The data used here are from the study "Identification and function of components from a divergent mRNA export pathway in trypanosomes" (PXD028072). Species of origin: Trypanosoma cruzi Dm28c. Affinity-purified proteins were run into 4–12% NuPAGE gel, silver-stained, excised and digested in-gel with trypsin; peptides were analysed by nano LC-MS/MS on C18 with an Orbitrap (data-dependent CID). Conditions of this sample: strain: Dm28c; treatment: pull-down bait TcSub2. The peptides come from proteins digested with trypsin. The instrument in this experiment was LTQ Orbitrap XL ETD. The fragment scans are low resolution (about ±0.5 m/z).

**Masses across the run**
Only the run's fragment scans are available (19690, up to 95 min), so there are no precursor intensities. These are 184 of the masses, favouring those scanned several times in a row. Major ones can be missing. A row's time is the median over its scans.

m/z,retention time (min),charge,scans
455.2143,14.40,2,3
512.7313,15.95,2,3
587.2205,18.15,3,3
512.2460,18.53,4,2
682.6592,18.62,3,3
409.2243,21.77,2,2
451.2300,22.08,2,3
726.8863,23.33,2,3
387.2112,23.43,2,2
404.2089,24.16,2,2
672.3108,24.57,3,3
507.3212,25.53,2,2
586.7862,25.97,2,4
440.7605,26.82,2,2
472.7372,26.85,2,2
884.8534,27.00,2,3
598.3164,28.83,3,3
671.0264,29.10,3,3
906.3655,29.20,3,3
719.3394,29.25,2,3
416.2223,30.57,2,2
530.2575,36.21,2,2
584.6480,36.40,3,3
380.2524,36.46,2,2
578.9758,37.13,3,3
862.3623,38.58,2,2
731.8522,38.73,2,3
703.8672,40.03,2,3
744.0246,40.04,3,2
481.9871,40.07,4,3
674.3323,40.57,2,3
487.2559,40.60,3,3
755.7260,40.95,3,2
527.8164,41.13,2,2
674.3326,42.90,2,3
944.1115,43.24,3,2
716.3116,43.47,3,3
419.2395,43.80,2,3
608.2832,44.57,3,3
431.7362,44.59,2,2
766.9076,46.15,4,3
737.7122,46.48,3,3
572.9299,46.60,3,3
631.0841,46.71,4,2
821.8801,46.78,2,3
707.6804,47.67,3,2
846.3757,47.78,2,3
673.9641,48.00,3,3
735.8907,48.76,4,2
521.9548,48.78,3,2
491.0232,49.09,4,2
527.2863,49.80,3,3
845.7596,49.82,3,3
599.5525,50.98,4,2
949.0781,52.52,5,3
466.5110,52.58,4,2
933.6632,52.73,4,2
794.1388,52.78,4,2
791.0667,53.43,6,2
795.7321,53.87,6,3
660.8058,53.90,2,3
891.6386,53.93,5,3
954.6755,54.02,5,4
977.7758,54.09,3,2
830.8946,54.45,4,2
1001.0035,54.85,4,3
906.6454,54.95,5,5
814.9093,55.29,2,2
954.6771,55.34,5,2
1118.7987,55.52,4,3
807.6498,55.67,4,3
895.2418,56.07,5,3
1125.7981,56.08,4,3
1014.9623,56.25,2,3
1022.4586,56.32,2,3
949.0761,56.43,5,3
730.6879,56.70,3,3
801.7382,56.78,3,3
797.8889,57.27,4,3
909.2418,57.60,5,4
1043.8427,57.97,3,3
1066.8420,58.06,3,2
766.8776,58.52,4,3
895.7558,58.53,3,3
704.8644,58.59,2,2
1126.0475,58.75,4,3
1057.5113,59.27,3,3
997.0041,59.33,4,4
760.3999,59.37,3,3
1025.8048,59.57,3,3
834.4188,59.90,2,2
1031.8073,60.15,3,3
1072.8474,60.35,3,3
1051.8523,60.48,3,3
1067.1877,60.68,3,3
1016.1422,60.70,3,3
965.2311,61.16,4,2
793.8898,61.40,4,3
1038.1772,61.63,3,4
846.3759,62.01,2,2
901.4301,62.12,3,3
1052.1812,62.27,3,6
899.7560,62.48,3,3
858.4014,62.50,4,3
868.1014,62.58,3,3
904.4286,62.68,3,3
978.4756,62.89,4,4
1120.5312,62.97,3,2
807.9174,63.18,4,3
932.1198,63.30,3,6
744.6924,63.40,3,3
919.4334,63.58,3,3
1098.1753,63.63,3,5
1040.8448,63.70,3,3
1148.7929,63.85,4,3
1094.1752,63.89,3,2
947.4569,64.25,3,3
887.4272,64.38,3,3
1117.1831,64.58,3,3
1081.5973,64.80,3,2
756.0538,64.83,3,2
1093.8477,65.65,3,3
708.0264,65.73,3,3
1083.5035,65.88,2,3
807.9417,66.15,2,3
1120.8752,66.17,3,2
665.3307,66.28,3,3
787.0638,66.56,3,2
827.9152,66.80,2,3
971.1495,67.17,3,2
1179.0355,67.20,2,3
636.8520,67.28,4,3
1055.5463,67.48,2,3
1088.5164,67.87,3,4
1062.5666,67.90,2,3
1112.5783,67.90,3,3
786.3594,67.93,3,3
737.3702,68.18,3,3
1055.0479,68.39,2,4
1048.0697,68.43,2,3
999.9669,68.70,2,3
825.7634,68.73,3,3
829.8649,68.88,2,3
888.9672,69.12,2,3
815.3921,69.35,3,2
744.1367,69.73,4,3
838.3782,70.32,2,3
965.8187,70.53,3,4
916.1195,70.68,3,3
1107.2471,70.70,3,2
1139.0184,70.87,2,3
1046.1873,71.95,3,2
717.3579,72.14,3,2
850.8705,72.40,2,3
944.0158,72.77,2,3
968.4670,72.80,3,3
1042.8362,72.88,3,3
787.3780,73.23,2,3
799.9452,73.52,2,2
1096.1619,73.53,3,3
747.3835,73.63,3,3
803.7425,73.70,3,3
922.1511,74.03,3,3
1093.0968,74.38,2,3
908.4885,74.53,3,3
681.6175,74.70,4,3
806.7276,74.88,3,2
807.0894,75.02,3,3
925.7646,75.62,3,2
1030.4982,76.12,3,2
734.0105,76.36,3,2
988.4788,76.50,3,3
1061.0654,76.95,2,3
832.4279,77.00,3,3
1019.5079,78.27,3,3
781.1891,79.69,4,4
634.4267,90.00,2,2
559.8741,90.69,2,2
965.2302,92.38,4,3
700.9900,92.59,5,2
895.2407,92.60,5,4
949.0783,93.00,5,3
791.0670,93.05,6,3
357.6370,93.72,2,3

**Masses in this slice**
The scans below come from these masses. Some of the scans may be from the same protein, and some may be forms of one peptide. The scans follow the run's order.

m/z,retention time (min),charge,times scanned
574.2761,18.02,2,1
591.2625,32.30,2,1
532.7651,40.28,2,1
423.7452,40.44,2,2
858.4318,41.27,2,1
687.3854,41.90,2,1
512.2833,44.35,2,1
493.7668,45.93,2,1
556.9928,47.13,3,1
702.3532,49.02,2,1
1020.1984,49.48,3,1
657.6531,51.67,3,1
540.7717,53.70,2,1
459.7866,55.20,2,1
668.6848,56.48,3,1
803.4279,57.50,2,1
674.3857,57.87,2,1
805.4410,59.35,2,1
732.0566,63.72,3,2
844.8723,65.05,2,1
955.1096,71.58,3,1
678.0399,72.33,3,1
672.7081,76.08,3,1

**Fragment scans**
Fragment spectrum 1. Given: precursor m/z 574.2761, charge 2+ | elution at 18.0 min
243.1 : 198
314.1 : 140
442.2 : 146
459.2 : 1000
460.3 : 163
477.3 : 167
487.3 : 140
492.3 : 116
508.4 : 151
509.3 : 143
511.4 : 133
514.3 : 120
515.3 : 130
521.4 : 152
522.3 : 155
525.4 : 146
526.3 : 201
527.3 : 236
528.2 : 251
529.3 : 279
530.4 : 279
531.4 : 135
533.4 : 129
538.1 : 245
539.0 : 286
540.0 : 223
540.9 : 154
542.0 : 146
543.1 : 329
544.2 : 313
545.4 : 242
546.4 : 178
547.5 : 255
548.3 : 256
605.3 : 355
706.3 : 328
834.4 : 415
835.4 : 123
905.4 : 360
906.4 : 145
Peak identities: 477.3 (y4), 548.3 (y5 +A), 605.3 (y6 +G), 706.3 (y7 +T), 834.4 (y9 +GA), 905.4 (y10 +A), 243.1 (b2 +NQ), 314.1 (b3 +A), 442.2 (b5 +GA), 459.2 (y4-H2O), 526.3 (b6-NH3), 460.3 (y4-H2O+i), 835.4 (y9+i), 906.4 (y10+i)
First choice: NQAGATGASNTR
Match confidence: high
Source protein: Uncharacterized protein (TCDM_07206, V5BJN0)

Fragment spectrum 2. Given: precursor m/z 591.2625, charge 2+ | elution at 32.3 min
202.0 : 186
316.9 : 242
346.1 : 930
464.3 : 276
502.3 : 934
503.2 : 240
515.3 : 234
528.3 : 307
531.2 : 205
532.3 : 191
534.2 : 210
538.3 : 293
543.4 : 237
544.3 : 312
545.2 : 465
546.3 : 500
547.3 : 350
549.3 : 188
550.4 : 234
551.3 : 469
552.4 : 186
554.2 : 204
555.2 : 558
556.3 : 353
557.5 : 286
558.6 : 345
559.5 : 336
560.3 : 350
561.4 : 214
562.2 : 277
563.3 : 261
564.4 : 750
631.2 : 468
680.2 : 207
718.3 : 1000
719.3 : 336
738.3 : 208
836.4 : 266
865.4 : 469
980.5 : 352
Peak identities: 346.1 (y4), 502.3 (y6 +GV), 631.2 (y7 +E), 718.3 (y8 +S), 865.4 (y9 +F), 980.5 (y10 +D), 202.0 (b2 +NS), 316.9 (b3 +D), 464.3 (b4 +F), 551.3 (b5 +S), 680.2 (b6 +E), 836.4 (b8 +GV), 534.2 (b5-NH3 or y11²⁺), 503.2 (y6+i), 552.4 (b5+i), 719.3 (y8+i)
First choice: NSDFSEGVGGGR
Match confidence: high
Source protein: Uncharacterized protein (TCDM_07206, V5BJN0)

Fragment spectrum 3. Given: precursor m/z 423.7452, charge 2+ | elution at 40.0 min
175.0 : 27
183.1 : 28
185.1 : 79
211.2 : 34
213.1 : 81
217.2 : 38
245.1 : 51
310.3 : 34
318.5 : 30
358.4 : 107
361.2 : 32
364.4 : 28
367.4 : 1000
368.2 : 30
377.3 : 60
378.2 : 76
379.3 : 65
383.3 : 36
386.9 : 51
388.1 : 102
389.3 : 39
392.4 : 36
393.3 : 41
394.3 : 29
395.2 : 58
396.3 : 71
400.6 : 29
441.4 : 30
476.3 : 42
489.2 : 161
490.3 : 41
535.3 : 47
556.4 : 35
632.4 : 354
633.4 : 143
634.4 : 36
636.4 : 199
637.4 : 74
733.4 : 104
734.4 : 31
Peak identities: no assignments
First choice: unassigned

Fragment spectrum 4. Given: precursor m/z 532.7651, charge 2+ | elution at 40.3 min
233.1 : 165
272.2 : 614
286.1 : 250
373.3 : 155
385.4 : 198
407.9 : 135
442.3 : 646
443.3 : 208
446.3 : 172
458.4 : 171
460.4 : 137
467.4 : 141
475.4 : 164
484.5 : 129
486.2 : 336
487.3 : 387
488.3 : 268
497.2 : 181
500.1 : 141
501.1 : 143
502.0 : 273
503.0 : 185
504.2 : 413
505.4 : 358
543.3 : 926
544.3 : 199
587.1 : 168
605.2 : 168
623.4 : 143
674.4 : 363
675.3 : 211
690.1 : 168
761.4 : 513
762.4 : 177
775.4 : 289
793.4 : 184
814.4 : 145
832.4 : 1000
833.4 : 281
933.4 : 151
Peak identities: 272.2 (y2 +PR), 385.4 (y3 +L), 442.3 (y4 +G), 543.3 (y5 +T), 674.4 (y6 +M), 761.4 (y7 +S), 832.4 (y8 +A), 933.4 (y9 +T), 467.4 (y9²⁺), 233.1 (b2 +MT), 623.4 (b6), 793.4 (b8 +GL), 814.4 (y8-H2O), 286.1 (b3-H2O), 504.2 (b5-H2O), 605.2 (b6-H2O), 775.4 (b8-H2O), 443.3 (y4+i), 544.3 (y5+i), 675.3 (y6+i), 762.4 (y7+i), 833.4 (y8+i)
First choice: MTASMTGLPR
Match confidence: high
Source protein: Phosphoglycerate kinase (TCDM_02085, V5BX24)

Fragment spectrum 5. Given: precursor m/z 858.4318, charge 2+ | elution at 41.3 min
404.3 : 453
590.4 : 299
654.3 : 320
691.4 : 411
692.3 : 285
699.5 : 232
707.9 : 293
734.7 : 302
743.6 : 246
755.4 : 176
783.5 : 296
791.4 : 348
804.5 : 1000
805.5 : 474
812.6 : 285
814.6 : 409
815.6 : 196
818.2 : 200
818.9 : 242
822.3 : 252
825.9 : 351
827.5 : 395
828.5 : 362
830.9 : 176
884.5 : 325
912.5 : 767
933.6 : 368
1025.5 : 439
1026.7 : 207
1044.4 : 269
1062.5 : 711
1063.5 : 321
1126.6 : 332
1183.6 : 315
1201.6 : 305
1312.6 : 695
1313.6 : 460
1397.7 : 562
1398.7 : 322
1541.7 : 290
Peak identities: 404.3 (y3 +TQR), 590.4 (y5 +GE), 691.4 (y6 +T), 804.5 (y7 +L), 933.6 (y8 +E), 1062.5 (y9 +E), 743.6 (y13²⁺), 654.3 (b6), 783.5 (b7 +E), 912.5 (b8 +E), 1025.5 (b9 +L), 1126.6 (b10 +T), 1183.6 (b11 +G), 1312.6 (b12 +E), 1541.7 (b14 +TQ), 755.4 (a7), 805.5 (y7+i), 1063.5 (y9+i), 1313.6 (b12+i)
First choice: [Acetyl]-STAPVREELTGETQR
Match confidence: high
Source protein: Uncharacterized protein (TCDM_07206, V5BJN0)

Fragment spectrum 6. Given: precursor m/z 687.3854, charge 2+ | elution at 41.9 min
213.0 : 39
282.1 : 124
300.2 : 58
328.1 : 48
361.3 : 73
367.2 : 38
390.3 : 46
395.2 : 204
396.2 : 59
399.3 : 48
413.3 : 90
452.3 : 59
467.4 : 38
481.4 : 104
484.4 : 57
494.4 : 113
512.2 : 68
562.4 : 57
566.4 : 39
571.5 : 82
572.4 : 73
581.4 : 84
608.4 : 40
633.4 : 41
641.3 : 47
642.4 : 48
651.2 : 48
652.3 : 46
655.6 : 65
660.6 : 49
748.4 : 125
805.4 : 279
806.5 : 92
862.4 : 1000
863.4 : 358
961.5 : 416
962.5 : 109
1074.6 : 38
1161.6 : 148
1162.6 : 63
Peak identities: 390.3 (y4), 562.4 (y6 +TA), 748.4 (y8 +GE), 805.4 (y9 +G), 862.4 (y10 +G), 961.5 (y11 +V), 481.4 (y11²⁺), 1074.6 (y12 +I), 1161.6 (y13 +S), 581.4 (y13²⁺), 213.0 (b2 +LV), 300.2 (b3 +S), 413.3 (b4 +I), 512.2 (b5 +V), 282.1 (b3-H2O), 395.2 (b4-H2O), 494.4 (b5-H2O), 608.4 (b7-H2O), 484.4 (a5), 806.5 (y9+i), 863.4 (y10+i), 962.5 (y11+i), 1162.6 (y13+i)
First choice: LVSIVGGGETAAATK
Match confidence: high
Source protein: Phosphoglycerate kinase (TCDM_02085, V5BX24)

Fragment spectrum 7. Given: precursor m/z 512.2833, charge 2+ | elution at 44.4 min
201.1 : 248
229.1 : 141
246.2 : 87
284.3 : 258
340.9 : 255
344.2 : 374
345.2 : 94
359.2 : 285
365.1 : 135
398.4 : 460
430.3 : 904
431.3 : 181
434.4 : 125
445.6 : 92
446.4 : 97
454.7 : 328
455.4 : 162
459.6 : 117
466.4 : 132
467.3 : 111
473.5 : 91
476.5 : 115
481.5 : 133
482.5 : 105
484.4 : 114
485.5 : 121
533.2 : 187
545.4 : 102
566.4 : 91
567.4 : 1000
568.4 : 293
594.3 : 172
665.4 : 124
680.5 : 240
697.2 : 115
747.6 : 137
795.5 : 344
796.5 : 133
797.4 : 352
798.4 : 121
Peak identities: 246.2 (y2 +AR), 359.2 (y3 +I), 430.3 (y4 +A), 567.4 (y5 +H), 284.3 (y5²⁺), 680.5 (y6 +L), 340.9 (y6²⁺), 795.5 (y7 +D), 398.4 (y7²⁺), 454.7 (y8²⁺ +L), 229.1 (b2 +DL), 344.2 (b3 +D), 594.3 (b5 +LH), 665.4 (b6 +A), 201.1 (a2), 566.4 (a5), 431.3 (y4+i), 568.4 (y5+i), 796.5 (y7+i)
First choice: DLDLHAIAR
Match confidence: high
Source protein: Phosphoglycerate kinase (TCDM_02085, V5BX24)

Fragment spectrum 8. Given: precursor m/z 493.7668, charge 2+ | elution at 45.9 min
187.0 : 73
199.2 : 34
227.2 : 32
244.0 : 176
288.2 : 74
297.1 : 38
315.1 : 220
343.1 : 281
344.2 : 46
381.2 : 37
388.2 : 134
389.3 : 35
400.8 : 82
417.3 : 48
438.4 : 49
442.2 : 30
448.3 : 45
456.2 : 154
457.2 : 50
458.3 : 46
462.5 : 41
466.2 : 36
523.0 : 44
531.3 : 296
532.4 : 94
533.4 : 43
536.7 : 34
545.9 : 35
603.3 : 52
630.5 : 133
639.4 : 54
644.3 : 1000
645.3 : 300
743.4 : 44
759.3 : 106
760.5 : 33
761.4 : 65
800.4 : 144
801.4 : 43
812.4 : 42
Peak identities: 288.2 (y2 +IR), 417.3 (y3 +E), 531.3 (y4 +N), 644.3 (y5 +L), 743.4 (y6 +V), 800.4 (y7 +G), 400.8 (y7²⁺), 187.0 (b2 +DA), 244.0 (b3 +G), 343.1 (b4 +V), 456.2 (b5 +L), 812.4 (b8 +NEI), 315.1 (a4), 457.2 (b5+i), 532.4 (y4+i), 645.3 (y5+i), 801.4 (y7+i)
First choice: DAGVLNEIR
Match confidence: high
Source protein: Putative retrotransposon hot spot (RHS) protein (C3747_7g608, A0A2V2XHI4)

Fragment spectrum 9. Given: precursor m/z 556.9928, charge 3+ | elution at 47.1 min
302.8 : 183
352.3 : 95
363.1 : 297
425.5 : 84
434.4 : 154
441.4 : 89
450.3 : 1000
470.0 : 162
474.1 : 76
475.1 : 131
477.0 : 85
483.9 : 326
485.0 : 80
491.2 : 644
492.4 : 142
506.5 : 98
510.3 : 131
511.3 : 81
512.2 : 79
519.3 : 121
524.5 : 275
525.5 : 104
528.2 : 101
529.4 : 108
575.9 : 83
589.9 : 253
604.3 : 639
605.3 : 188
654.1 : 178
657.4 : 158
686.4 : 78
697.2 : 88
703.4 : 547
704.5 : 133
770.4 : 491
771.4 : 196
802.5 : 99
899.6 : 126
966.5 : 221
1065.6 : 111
Peak identities: 363.1 (y3 +STR), 491.2 (y4 +Q), 604.3 (y5 +I), 302.8 (y5²⁺), 703.4 (y6 +V), 352.3 (y6²⁺), 802.5 (y7 +V), 899.6 (y8 +P), 450.3 (y8²⁺), 519.3 (y14³⁺), 770.4 (b7), 434.4 (b8²⁺ +P), 966.5 (b9 +V), 483.9 (b9²⁺), 1065.6 (b10 +V), 589.9 (b11²⁺ +I), 654.1 (b12²⁺ +Q), 474.1 (y4-NH3), 686.4 (y6-NH3), 441.4 (y8-H2O²⁺), 425.5 (b8-H2O²⁺), 524.5 (b10-H2O²⁺), 657.4 (b6 or y12²⁺), 492.4 (y4+i), 605.3 (y5+i), 704.5 (y6+i), 771.4 (b7+i)
First choice: LKNSVDIPVVIQSTR
Match confidence: high
Source protein: Phosphoglycerate kinase (TCDM_02085, V5BX24)

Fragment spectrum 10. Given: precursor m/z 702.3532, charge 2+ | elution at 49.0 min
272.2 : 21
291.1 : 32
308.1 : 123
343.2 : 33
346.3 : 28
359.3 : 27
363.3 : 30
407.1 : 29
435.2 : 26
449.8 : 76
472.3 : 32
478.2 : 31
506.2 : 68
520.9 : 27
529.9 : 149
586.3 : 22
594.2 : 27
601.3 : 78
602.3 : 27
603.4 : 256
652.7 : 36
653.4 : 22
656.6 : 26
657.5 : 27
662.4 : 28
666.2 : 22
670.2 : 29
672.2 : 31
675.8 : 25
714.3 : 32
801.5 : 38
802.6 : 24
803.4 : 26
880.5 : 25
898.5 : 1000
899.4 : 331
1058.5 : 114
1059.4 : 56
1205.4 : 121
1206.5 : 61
Peak identities: 272.2 (y2 +PR), 343.2 (y3 +A), 472.3 (y4 +E), 601.3 (y5 +E), 714.3 (y6 +L), 801.5 (y7 +S), 898.5 (y8 +P), 449.8 (y8²⁺), 1058.5 (y9 +C[Carbamidomethyl]), 529.9 (y9²⁺), 1205.4 (y10 +F), 346.3 (b3 +VVF), 506.2 (b4 +C[Carbamidomethyl]), 803.4 (b7 +PSL), 880.5 (y8-H2O), 478.2 (a4), 662.4 (a6), 603.4 (b5 or y10²⁺), 602.3 (y5+i), 802.6 (y7+i), 899.4 (y8+i), 1059.4 (y9+i), 1206.5 (y10+i)
First choice: VVFC[Carbamidomethyl]PSLEEAPR
Match confidence: high
Source protein: Phosphoglycerate kinase (TCDM_02085, V5BX24)

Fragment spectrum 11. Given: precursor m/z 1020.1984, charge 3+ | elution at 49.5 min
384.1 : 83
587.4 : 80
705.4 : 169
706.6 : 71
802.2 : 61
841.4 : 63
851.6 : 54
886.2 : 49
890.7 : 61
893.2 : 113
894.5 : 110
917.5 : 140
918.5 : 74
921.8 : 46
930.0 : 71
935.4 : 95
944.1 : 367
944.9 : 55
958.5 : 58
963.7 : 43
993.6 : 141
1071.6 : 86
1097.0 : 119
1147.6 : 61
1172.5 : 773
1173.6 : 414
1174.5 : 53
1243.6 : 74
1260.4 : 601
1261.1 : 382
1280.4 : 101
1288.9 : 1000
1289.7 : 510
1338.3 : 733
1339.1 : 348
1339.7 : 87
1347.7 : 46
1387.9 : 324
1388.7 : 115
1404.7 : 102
Peak identities: 705.4 (y7), 917.5 (y9 +PD), 1172.5 (y12 +PAS), 1243.6 (y13 +A), 1097.0 (y23²⁺), 1260.4 (y26²⁺ +PET), 1288.9 (y27²⁺ +G), 1338.3 (y28²⁺ +V), 1387.9 (y29²⁺ +V), 384.1 (b4), 944.1 (b20²⁺), 1071.6 (b23²⁺ +PAS), 1280.4 (y27-NH3²⁺), 1339.7 (b14-NH3), 935.4 (b20-H2O²⁺ or b20-NH3²⁺), 706.6 (y7+i), 918.5 (y9+i), 1173.6 (y12+i)
First choice: NAVVVGPETPVGVHTSVTAAPASPDPAYAGVK
Match confidence: fairly high
Source protein: Uncharacterized protein (C3747_44g141, A0A2V2X062)

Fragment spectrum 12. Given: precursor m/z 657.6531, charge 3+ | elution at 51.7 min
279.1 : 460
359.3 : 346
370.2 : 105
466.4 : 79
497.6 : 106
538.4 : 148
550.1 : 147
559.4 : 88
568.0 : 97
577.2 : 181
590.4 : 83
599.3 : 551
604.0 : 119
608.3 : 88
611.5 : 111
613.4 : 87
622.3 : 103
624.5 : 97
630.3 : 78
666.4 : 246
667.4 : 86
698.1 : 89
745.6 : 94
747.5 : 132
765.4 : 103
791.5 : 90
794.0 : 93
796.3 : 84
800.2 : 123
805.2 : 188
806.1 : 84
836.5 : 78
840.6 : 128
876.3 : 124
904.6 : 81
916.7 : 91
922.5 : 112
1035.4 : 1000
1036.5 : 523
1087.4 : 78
Peak identities: 538.4 (y4), 666.4 (y5 +Q), 765.4 (y6 +V), 836.5 (y7 +A), 698.1 (y12²⁺), 805.2 (y14²⁺ +DV), 840.6 (y15²⁺ +A), 876.3 (y16²⁺ +A), 904.6 (y17²⁺ +G), 577.2 (b6), 604.0 (b12²⁺), 624.5 (y11-H2O²⁺), 466.4 (b9-H2O²⁺), 559.4 (b11-H2O²⁺ or b6-H2O), 747.5 (y13²⁺ or y6-H2O), 667.4 (y5+i)
First choice: YGAADVEKDGEAVQSYLR
Match confidence: high
Source protein: Uncharacterized protein (TCDM_07206, V5BJN0)

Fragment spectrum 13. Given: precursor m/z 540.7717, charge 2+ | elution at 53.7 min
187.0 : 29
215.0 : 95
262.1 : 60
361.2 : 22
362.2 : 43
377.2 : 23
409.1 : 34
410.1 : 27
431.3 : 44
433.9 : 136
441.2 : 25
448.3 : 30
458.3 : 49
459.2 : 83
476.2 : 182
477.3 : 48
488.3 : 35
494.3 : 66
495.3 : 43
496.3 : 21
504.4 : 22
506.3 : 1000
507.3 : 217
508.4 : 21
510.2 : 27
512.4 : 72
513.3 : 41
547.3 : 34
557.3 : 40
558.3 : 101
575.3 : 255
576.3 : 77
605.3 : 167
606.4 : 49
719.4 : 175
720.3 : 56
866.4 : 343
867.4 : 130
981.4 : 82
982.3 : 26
Peak identities: 262.1 (y2 +DK), 409.1 (y3 +F), 506.3 (y4 +P), 605.3 (y5 +V), 719.4 (y6 +N), 866.4 (y7 +F), 433.9 (y7²⁺), 981.4 (y8 +D), 215.0 (b2 +VD), 362.2 (b3 +F), 476.2 (b4 +N), 575.3 (b5 +V), 488.3 (y4-H2O), 458.3 (b4-H2O), 459.2 (b4-NH3), 557.3 (b5-H2O), 558.3 (b5-NH3), 187.0 (a2), 448.3 (a4), 547.3 (a5), 477.3 (b4+i), 507.3 (y4+i), 576.3 (b5+i), 606.4 (y5+i), 720.3 (y6+i), 867.4 (y7+i), 982.3 (y8+i)
First choice: VDFNVPFDK
Match confidence: high
Source protein: Phosphoglycerate kinase (TCDM_02085, V5BX24)

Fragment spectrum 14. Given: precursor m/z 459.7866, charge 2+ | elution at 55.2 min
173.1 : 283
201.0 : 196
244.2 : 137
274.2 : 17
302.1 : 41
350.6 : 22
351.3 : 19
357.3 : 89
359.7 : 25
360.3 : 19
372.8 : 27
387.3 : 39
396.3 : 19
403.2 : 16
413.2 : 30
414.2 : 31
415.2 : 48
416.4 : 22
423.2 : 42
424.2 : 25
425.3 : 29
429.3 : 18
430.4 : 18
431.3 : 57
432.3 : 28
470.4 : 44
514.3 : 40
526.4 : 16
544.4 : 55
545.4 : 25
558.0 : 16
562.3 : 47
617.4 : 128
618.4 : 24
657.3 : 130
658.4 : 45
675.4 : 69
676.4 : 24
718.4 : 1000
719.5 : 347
Peak identities: 244.2 (y2 +PK), 357.3 (y3 +I), 470.4 (y4 +L), 617.4 (y5 +F), 718.4 (y6 +T), 201.0 (b2 +SI), 302.1 (b3 +T), 562.3 (b5 +FL), 675.4 (b6 +I), 431.3 (b4-H2O), 544.4 (b5-H2O), 657.3 (b6-H2O), 173.1 (a2), 274.2 (a3), 545.4 (b5-H2O+i), 618.4 (y5+i), 658.4 (b6-H2O+i), 676.4 (b6+i), 719.5 (y6+i)
First choice: SITFLIPK
Match confidence: high
Source protein: Phosphoglycerate kinase (TCDM_02085, V5BX24)

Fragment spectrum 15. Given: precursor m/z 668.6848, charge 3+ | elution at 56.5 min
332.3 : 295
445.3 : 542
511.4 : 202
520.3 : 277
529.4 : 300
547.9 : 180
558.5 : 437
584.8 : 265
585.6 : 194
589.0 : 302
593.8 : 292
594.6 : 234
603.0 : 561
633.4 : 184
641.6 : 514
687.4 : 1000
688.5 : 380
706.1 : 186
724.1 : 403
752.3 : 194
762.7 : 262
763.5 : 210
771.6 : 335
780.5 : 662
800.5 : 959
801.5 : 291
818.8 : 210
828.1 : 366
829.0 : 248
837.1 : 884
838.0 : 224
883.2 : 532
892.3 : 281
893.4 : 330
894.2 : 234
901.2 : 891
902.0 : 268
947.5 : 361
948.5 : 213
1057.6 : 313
Peak identities: 332.3 (y3 +QGK), 445.3 (y4 +L), 558.5 (y5 +L), 687.4 (y6 +E), 800.5 (y7 +L), 947.5 (y8 +F), 1057.6 (b12), 603.0 (b13²⁺ +F), 724.1 (b15²⁺ +LE), 780.5 (b16²⁺ +L), 837.1 (b17²⁺ +L), 901.2 (b18²⁺ +Q), 520.3 (b12-H2O²⁺), 593.8 (b13-H2O²⁺), 828.1 (b17-H2O²⁺), 529.4 (b12²⁺ or y10-H2O²⁺), 688.5 (y6+i), 801.5 (y7+i), 948.5 (y8+i)
First choice: SSITHTSTGGGAFLELLQGK
Match confidence: fairly high
Source protein: Phosphoglycerate kinase (TCDM_02085, V5BX24)

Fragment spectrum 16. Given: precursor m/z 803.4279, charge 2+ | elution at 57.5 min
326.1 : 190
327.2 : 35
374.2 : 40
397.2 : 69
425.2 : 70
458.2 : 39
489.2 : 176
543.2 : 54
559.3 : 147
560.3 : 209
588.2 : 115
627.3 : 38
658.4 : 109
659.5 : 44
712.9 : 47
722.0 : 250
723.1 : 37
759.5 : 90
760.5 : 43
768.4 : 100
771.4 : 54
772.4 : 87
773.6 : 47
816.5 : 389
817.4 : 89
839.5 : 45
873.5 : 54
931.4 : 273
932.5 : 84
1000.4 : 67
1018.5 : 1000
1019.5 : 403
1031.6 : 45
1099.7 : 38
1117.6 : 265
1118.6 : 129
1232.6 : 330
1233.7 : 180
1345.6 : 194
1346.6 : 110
Peak identities: 458.2 (y4), 559.3 (y5 +T), 658.4 (y6 +V), 759.5 (y7 +T), 816.5 (y8 +G), 931.4 (y9 +D), 1018.5 (y10 +S), 1117.6 (y11 +V), 1232.6 (y12 +D), 1345.6 (y13 +L), 722.0 (y14²⁺ +P), 374.2 (b3 +YPL), 489.2 (b4 +D), 588.2 (b5 +V), 1000.4 (y10-H2O), 712.9 (y14-H2O²⁺), 772.4 (b7-H2O), 560.3 (a5), 659.5 (y6+i), 760.5 (y7+i), 773.6 (b7-H2O+i), 817.4 (y8+i), 932.5 (y9+i), 1019.5 (y10+i), 1118.6 (y11+i), 1233.7 (y12+i), 1346.6 (y13+i)
First choice: YPLDVSDGTVTLVAR
Match confidence: high
Source protein: Phosphoglycerate kinase (TCDM_02085, V5BX24)

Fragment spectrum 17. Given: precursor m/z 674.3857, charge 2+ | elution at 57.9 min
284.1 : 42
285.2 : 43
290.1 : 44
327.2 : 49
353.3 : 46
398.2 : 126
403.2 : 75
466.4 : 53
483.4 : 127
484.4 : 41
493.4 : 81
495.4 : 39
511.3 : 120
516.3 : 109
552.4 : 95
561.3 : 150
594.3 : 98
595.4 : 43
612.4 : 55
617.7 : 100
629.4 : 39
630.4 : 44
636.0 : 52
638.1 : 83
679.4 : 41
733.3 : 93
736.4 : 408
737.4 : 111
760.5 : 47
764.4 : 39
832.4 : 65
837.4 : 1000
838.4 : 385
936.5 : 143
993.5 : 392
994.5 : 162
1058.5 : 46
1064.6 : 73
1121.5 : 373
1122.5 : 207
Peak identities: 290.1 (y2 +DR), 403.2 (y3 +I), 516.3 (y4 +L), 679.4 (y5 +Y), 736.4 (y6 +G), 837.4 (y7 +T), 936.5 (y8 +V), 993.5 (y9 +G), 1064.6 (y10 +A), 1121.5 (y11 +G), 561.3 (y11²⁺), 617.7 (y12²⁺ +L), 284.1 (b3 +ILG), 511.3 (b6 +AGV), 612.4 (b7 +T), 832.4 (b9 +GY), 1058.5 (b11 +LI), 552.4 (y11-H2O²⁺), 493.4 (b6-H2O), 594.3 (b7-H2O), 327.2 (a4), 483.4 (a6), 595.4 (b7-H2O+i), 737.4 (y6+i), 838.4 (y7+i), 994.5 (y9+i), 1122.5 (y11+i)
First choice: ILGAGVTGYLIDR
Match confidence: high
Source protein: Phosphoglycerate kinase (TCDM_02085, V5BX24)

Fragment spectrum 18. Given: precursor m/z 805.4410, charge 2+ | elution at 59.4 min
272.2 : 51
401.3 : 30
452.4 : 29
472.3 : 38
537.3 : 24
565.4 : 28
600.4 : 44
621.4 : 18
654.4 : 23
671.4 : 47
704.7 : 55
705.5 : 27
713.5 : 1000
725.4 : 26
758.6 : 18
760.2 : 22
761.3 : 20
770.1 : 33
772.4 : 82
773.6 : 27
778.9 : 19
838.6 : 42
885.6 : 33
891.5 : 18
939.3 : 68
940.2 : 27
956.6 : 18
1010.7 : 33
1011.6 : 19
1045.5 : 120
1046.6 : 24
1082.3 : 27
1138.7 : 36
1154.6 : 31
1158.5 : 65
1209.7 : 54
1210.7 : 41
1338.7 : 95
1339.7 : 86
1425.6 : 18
Peak identities: 272.2 (y2 +PR), 401.3 (y3 +E), 472.3 (y4 +A), 600.4 (y5 +Q), 671.4 (y6 +A), 772.4 (y7 +T), 885.6 (y8 +L), 1045.5 (y9 +C[Carbamidomethyl]), 1158.5 (y10 +I), 713.5 (y13²⁺ +PGL), 770.1 (y14²⁺ +L), 452.4 (b5), 565.4 (b6 +I), 725.4 (b7 +C[Carbamidomethyl]), 838.6 (b8 +L), 1010.7 (b10 +TA), 1138.7 (b11 +Q), 1209.7 (b12 +A), 1338.7 (b13 +E), 654.4 (y6-NH3), 537.3 (a6), 773.6 (y7+i), 1011.6 (b10+i), 1046.6 (y9+i), 1210.7 (b12+i), 1339.7 (b13+i)
First choice: ALPGLIC[Carbamidomethyl]LTAQAEPR
Match confidence: high
Source protein: Phosphoglycerate kinase (TCDM_02085, V5BX24)

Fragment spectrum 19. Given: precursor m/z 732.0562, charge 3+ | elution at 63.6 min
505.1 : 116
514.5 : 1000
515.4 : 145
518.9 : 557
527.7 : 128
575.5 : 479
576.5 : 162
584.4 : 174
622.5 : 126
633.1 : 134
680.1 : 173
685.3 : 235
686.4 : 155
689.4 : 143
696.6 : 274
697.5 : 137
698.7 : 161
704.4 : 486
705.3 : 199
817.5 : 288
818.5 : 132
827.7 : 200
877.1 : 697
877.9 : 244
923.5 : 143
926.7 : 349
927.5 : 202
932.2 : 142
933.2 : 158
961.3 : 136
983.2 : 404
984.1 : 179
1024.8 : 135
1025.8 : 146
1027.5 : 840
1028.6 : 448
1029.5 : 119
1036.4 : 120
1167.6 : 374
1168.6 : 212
Peak identities: 704.4 (y7), 817.5 (y8 +L), 1027.5 (y10 +PL), 514.5 (y10²⁺), 527.7 (b10²⁺), 1167.6 (b11 +L), 584.4 (b11²⁺), 633.1 (b12²⁺ +P), 689.4 (b13²⁺ +L), 932.2 (b17²⁺), 1024.8 (b20²⁺ +GGA), 1036.4 (b10-H2O), 518.9 (b10-H2O²⁺), 575.5 (b11-H2O²⁺), 705.3 (y7+i), 818.5 (y8+i), 1028.6 (y10+i), 1168.6 (b11+i)
First choice: AISMAMHNPTLPLLC[Carbamidomethyl]IVGGAK
Match confidence: fairly high
Source protein: Phosphoglycerate kinase (TCDM_02085, V5BX24)

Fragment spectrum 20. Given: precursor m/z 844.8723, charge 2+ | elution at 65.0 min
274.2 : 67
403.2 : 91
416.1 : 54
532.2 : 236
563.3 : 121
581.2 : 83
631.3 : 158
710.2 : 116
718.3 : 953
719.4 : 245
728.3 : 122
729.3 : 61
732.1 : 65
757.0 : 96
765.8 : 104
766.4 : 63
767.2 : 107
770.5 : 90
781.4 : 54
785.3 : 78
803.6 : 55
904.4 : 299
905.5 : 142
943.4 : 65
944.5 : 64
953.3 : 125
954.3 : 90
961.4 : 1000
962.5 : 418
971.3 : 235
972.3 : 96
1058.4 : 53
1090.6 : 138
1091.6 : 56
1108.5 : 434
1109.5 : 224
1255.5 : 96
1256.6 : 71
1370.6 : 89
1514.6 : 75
Peak identities: 274.2 (y2 +VR), 403.2 (y3 +E), 532.2 (y4 +E), 631.3 (y5 +V), 718.3 (y6 +S), 904.4 (y7 +W), 961.4 (y8 +G), 1108.5 (y9 +F), 1255.5 (y10 +F), 1370.6 (y11 +D), 765.8 (y12²⁺ +C[Carbamidomethyl]), 581.2 (b5), 728.3 (b6 +F), 785.3 (b7 +G), 971.3 (b8 +W), 1058.4 (b9 +S), 1514.6 (b13), 757.0 (y12-H2O²⁺), 416.1 (b4-H2O), 710.2 (b6-H2O), 767.2 (b7-H2O), 953.3 (b8-H2O), 719.4 (y6+i), 729.3 (b6+i), 905.5 (y7+i), 954.3 (b8-H2O+i), 962.5 (y8+i), 972.3 (b8+i), 1109.5 (y9+i), 1256.6 (y10+i)
First choice: SAC[Carbamidomethyl]DFFGWSVEEVR
Match confidence: high
Source protein: Phosphoglycerate kinase (TCDM_02085, V5BX24)

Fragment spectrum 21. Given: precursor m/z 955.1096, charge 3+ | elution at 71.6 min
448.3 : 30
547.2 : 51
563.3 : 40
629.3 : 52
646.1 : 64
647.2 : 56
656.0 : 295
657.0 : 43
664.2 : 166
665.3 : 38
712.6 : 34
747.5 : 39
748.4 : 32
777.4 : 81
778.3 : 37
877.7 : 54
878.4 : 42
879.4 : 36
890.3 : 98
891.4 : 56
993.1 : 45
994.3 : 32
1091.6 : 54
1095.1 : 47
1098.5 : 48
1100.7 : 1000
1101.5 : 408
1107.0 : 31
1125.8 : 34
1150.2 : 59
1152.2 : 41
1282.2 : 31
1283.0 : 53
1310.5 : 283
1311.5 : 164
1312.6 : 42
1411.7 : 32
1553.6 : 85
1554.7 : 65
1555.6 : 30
Peak identities: 448.3 (y4), 563.3 (y5 +D), 1098.5 (y10), 1310.5 (y12 +PD), 656.0 (y12²⁺), 1100.7 (y21²⁺), 1150.2 (y22²⁺ +V), 664.2 (b6), 1553.6 (b15), 777.4 (b15²⁺), 1282.2 (b24²⁺), 1091.6 (y21-H2O²⁺), 547.2 (b5-H2O), 890.3 (b8-H2O), 665.3 (b6+i), 1311.5 (y12+i), 1554.7 (b15+i)
First choice: SFSNEVPFTTSGADIPDGYMALDFGPK
Match confidence: fairly high
Source protein: Phosphoglycerate kinase (TCDM_02085, V5BX24)

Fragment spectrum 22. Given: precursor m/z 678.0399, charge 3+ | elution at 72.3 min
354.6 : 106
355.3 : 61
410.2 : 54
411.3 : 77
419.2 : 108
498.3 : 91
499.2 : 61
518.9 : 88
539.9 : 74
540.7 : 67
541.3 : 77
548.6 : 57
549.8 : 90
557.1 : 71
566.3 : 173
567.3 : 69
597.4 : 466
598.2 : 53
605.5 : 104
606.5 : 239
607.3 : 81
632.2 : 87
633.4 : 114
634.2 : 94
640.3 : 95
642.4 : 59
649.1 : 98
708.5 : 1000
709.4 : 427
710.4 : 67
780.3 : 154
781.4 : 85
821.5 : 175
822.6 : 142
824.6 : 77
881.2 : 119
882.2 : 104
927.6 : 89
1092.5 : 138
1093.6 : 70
Peak identities: 498.3 (y4), 708.5 (y6 +PI), 354.6 (y6²⁺), 821.5 (y7 +L), 411.3 (y7²⁺), 640.3 (y11²⁺), 549.8 (b10²⁺), 606.5 (b11²⁺ +I), 824.6 (b15²⁺), 881.2 (b16²⁺ +L), 597.4 (b11-H2O²⁺), 709.4 (y6+i)
First choice: DPHASM[Oxidation]VGWTILPIILPR
Match confidence: fairly high
Source protein: Phosphoglycerate kinase (TCDM_02085, V5BX24)

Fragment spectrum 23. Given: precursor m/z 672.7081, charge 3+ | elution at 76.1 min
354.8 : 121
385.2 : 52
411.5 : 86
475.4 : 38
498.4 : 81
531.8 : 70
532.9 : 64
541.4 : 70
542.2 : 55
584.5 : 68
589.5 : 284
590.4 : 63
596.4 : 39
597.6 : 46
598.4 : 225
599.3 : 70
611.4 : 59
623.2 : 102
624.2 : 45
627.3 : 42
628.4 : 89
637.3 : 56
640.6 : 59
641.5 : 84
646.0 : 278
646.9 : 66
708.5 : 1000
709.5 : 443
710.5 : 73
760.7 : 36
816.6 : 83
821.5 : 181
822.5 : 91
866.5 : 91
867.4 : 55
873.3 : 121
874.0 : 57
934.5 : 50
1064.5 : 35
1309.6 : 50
Against scan 22, the neutral mass is about 16.00 Da lighter. Recurring here: that scan's y4, y6, y6²⁺, y7 and y7²⁺. Shifted by that mass, divided by the ion's charge: that scan's b11²⁺ to 598.4, b15²⁺ to 816.6, b16²⁺ to 873.3.
Peak identities: 385.2 (y3 +LPR), 498.4 (y4 +I), 708.5 (y6 +PI), 354.8 (y6²⁺), 821.5 (y7 +L), 411.5 (y7²⁺), 934.5 (y8 +I), 598.4 (b11²⁺), 816.6 (b15²⁺), 873.3 (b16²⁺ +L), 1064.5 (b10-H2O), 589.5 (b11-H2O²⁺), 646.0 (b12-H2O²⁺), 709.5 (y6+i), 822.5 (y7+i)
First choice: DPHASMVGWTILPIILPR
Match confidence: fairly high
Source protein: Phosphoglycerate kinase (TCDM_02085, V5BX24)

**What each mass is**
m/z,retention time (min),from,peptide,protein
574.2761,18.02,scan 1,NQAGATGASNTR,Uncharacterized protein (V5BJN0)
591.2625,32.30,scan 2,NSDFSEGVGGGR,Uncharacterized protein (V5BJN0)
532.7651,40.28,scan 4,MTASMTGLPR,Phosphoglycerate kinase (V5BX24)
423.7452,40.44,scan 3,no label,-
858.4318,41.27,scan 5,[Acetyl]-STAPVREELTGETQR,Uncharacterized protein (V5BJN0)
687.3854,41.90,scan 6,LVSIVGGGETAAATK,Phosphoglycerate kinase (V5BX24)
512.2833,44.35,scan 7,DLDLHAIAR,Phosphoglycerate kinase (V5BX24)
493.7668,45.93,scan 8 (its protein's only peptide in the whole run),DAGVLNEIR,Putative retrotransposon hot spot (RHS) protein (A0A2V2XHI4) (rests on one peptide)
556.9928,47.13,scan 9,LKNSVDIPVVIQSTR,Phosphoglycerate kinase (V5BX24)
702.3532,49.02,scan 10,VVFC[Carbamidomethyl]PSLEEAPR,Phosphoglycerate kinase (V5BX24)
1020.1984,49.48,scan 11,NAVVVGPETPVGVHTSVTAAPASPDPAYAGVK,Uncharacterized protein (A0A2V2X062)
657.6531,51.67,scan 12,YGAADVEKDGEAVQSYLR,Uncharacterized protein (V5BJN0)
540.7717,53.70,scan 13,VDFNVPFDK,Phosphoglycerate kinase (V5BX24)
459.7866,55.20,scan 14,SITFLIPK,Phosphoglycerate kinase (V5BX24)
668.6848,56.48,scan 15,SSITHTSTGGGAFLELLQGK,Phosphoglycerate kinase (V5BX24)
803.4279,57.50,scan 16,YPLDVSDGTVTLVAR,Phosphoglycerate kinase (V5BX24)
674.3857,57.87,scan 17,ILGAGVTGYLIDR,Phosphoglycerate kinase (V5BX24)
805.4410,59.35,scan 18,ALPGLIC[Carbamidomethyl]LTAQAEPR,Phosphoglycerate kinase (V5BX24)
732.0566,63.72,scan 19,AISMAMHNPTLPLLC[Carbamidomethyl]IVGGAK,Phosphoglycerate kinase (V5BX24)
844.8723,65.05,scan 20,SAC[Carbamidomethyl]DFFGWSVEEVR,Phosphoglycerate kinase (V5BX24)
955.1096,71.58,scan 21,SFSNEVPFTTSGADIPDGYMALDFGPK,Phosphoglycerate kinase (V5BX24)
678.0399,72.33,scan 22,DPHASM[Oxidation]VGWTILPIILPR,Phosphoglycerate kinase (V5BX24)
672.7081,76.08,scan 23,DPHASMVGWTILPIILPR,Phosphoglycerate kinase (V5BX24)

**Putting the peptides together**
- Scans 1, 2, 5 and 12: 4 peptides of Uncharacterized protein (TCDM_07206, V5BJN0). These scans cover residues 2-16, 223-234, 239-250 and 264-281 of its 342 residues.
- Scans 4, 6, 7, 9, 10, 13, 14, 15, 16, 17, 18, 19, 20, 21, 22 and 23: 15 peptides of Phosphoglycerate kinase (TCDM_02085, V5BX24). These scans cover residues 33-46, 49-104, 138-146, 207-218, 273-295, 299-319, 370-378, 402-428, 474-488 and 492-526 of its 527 residues.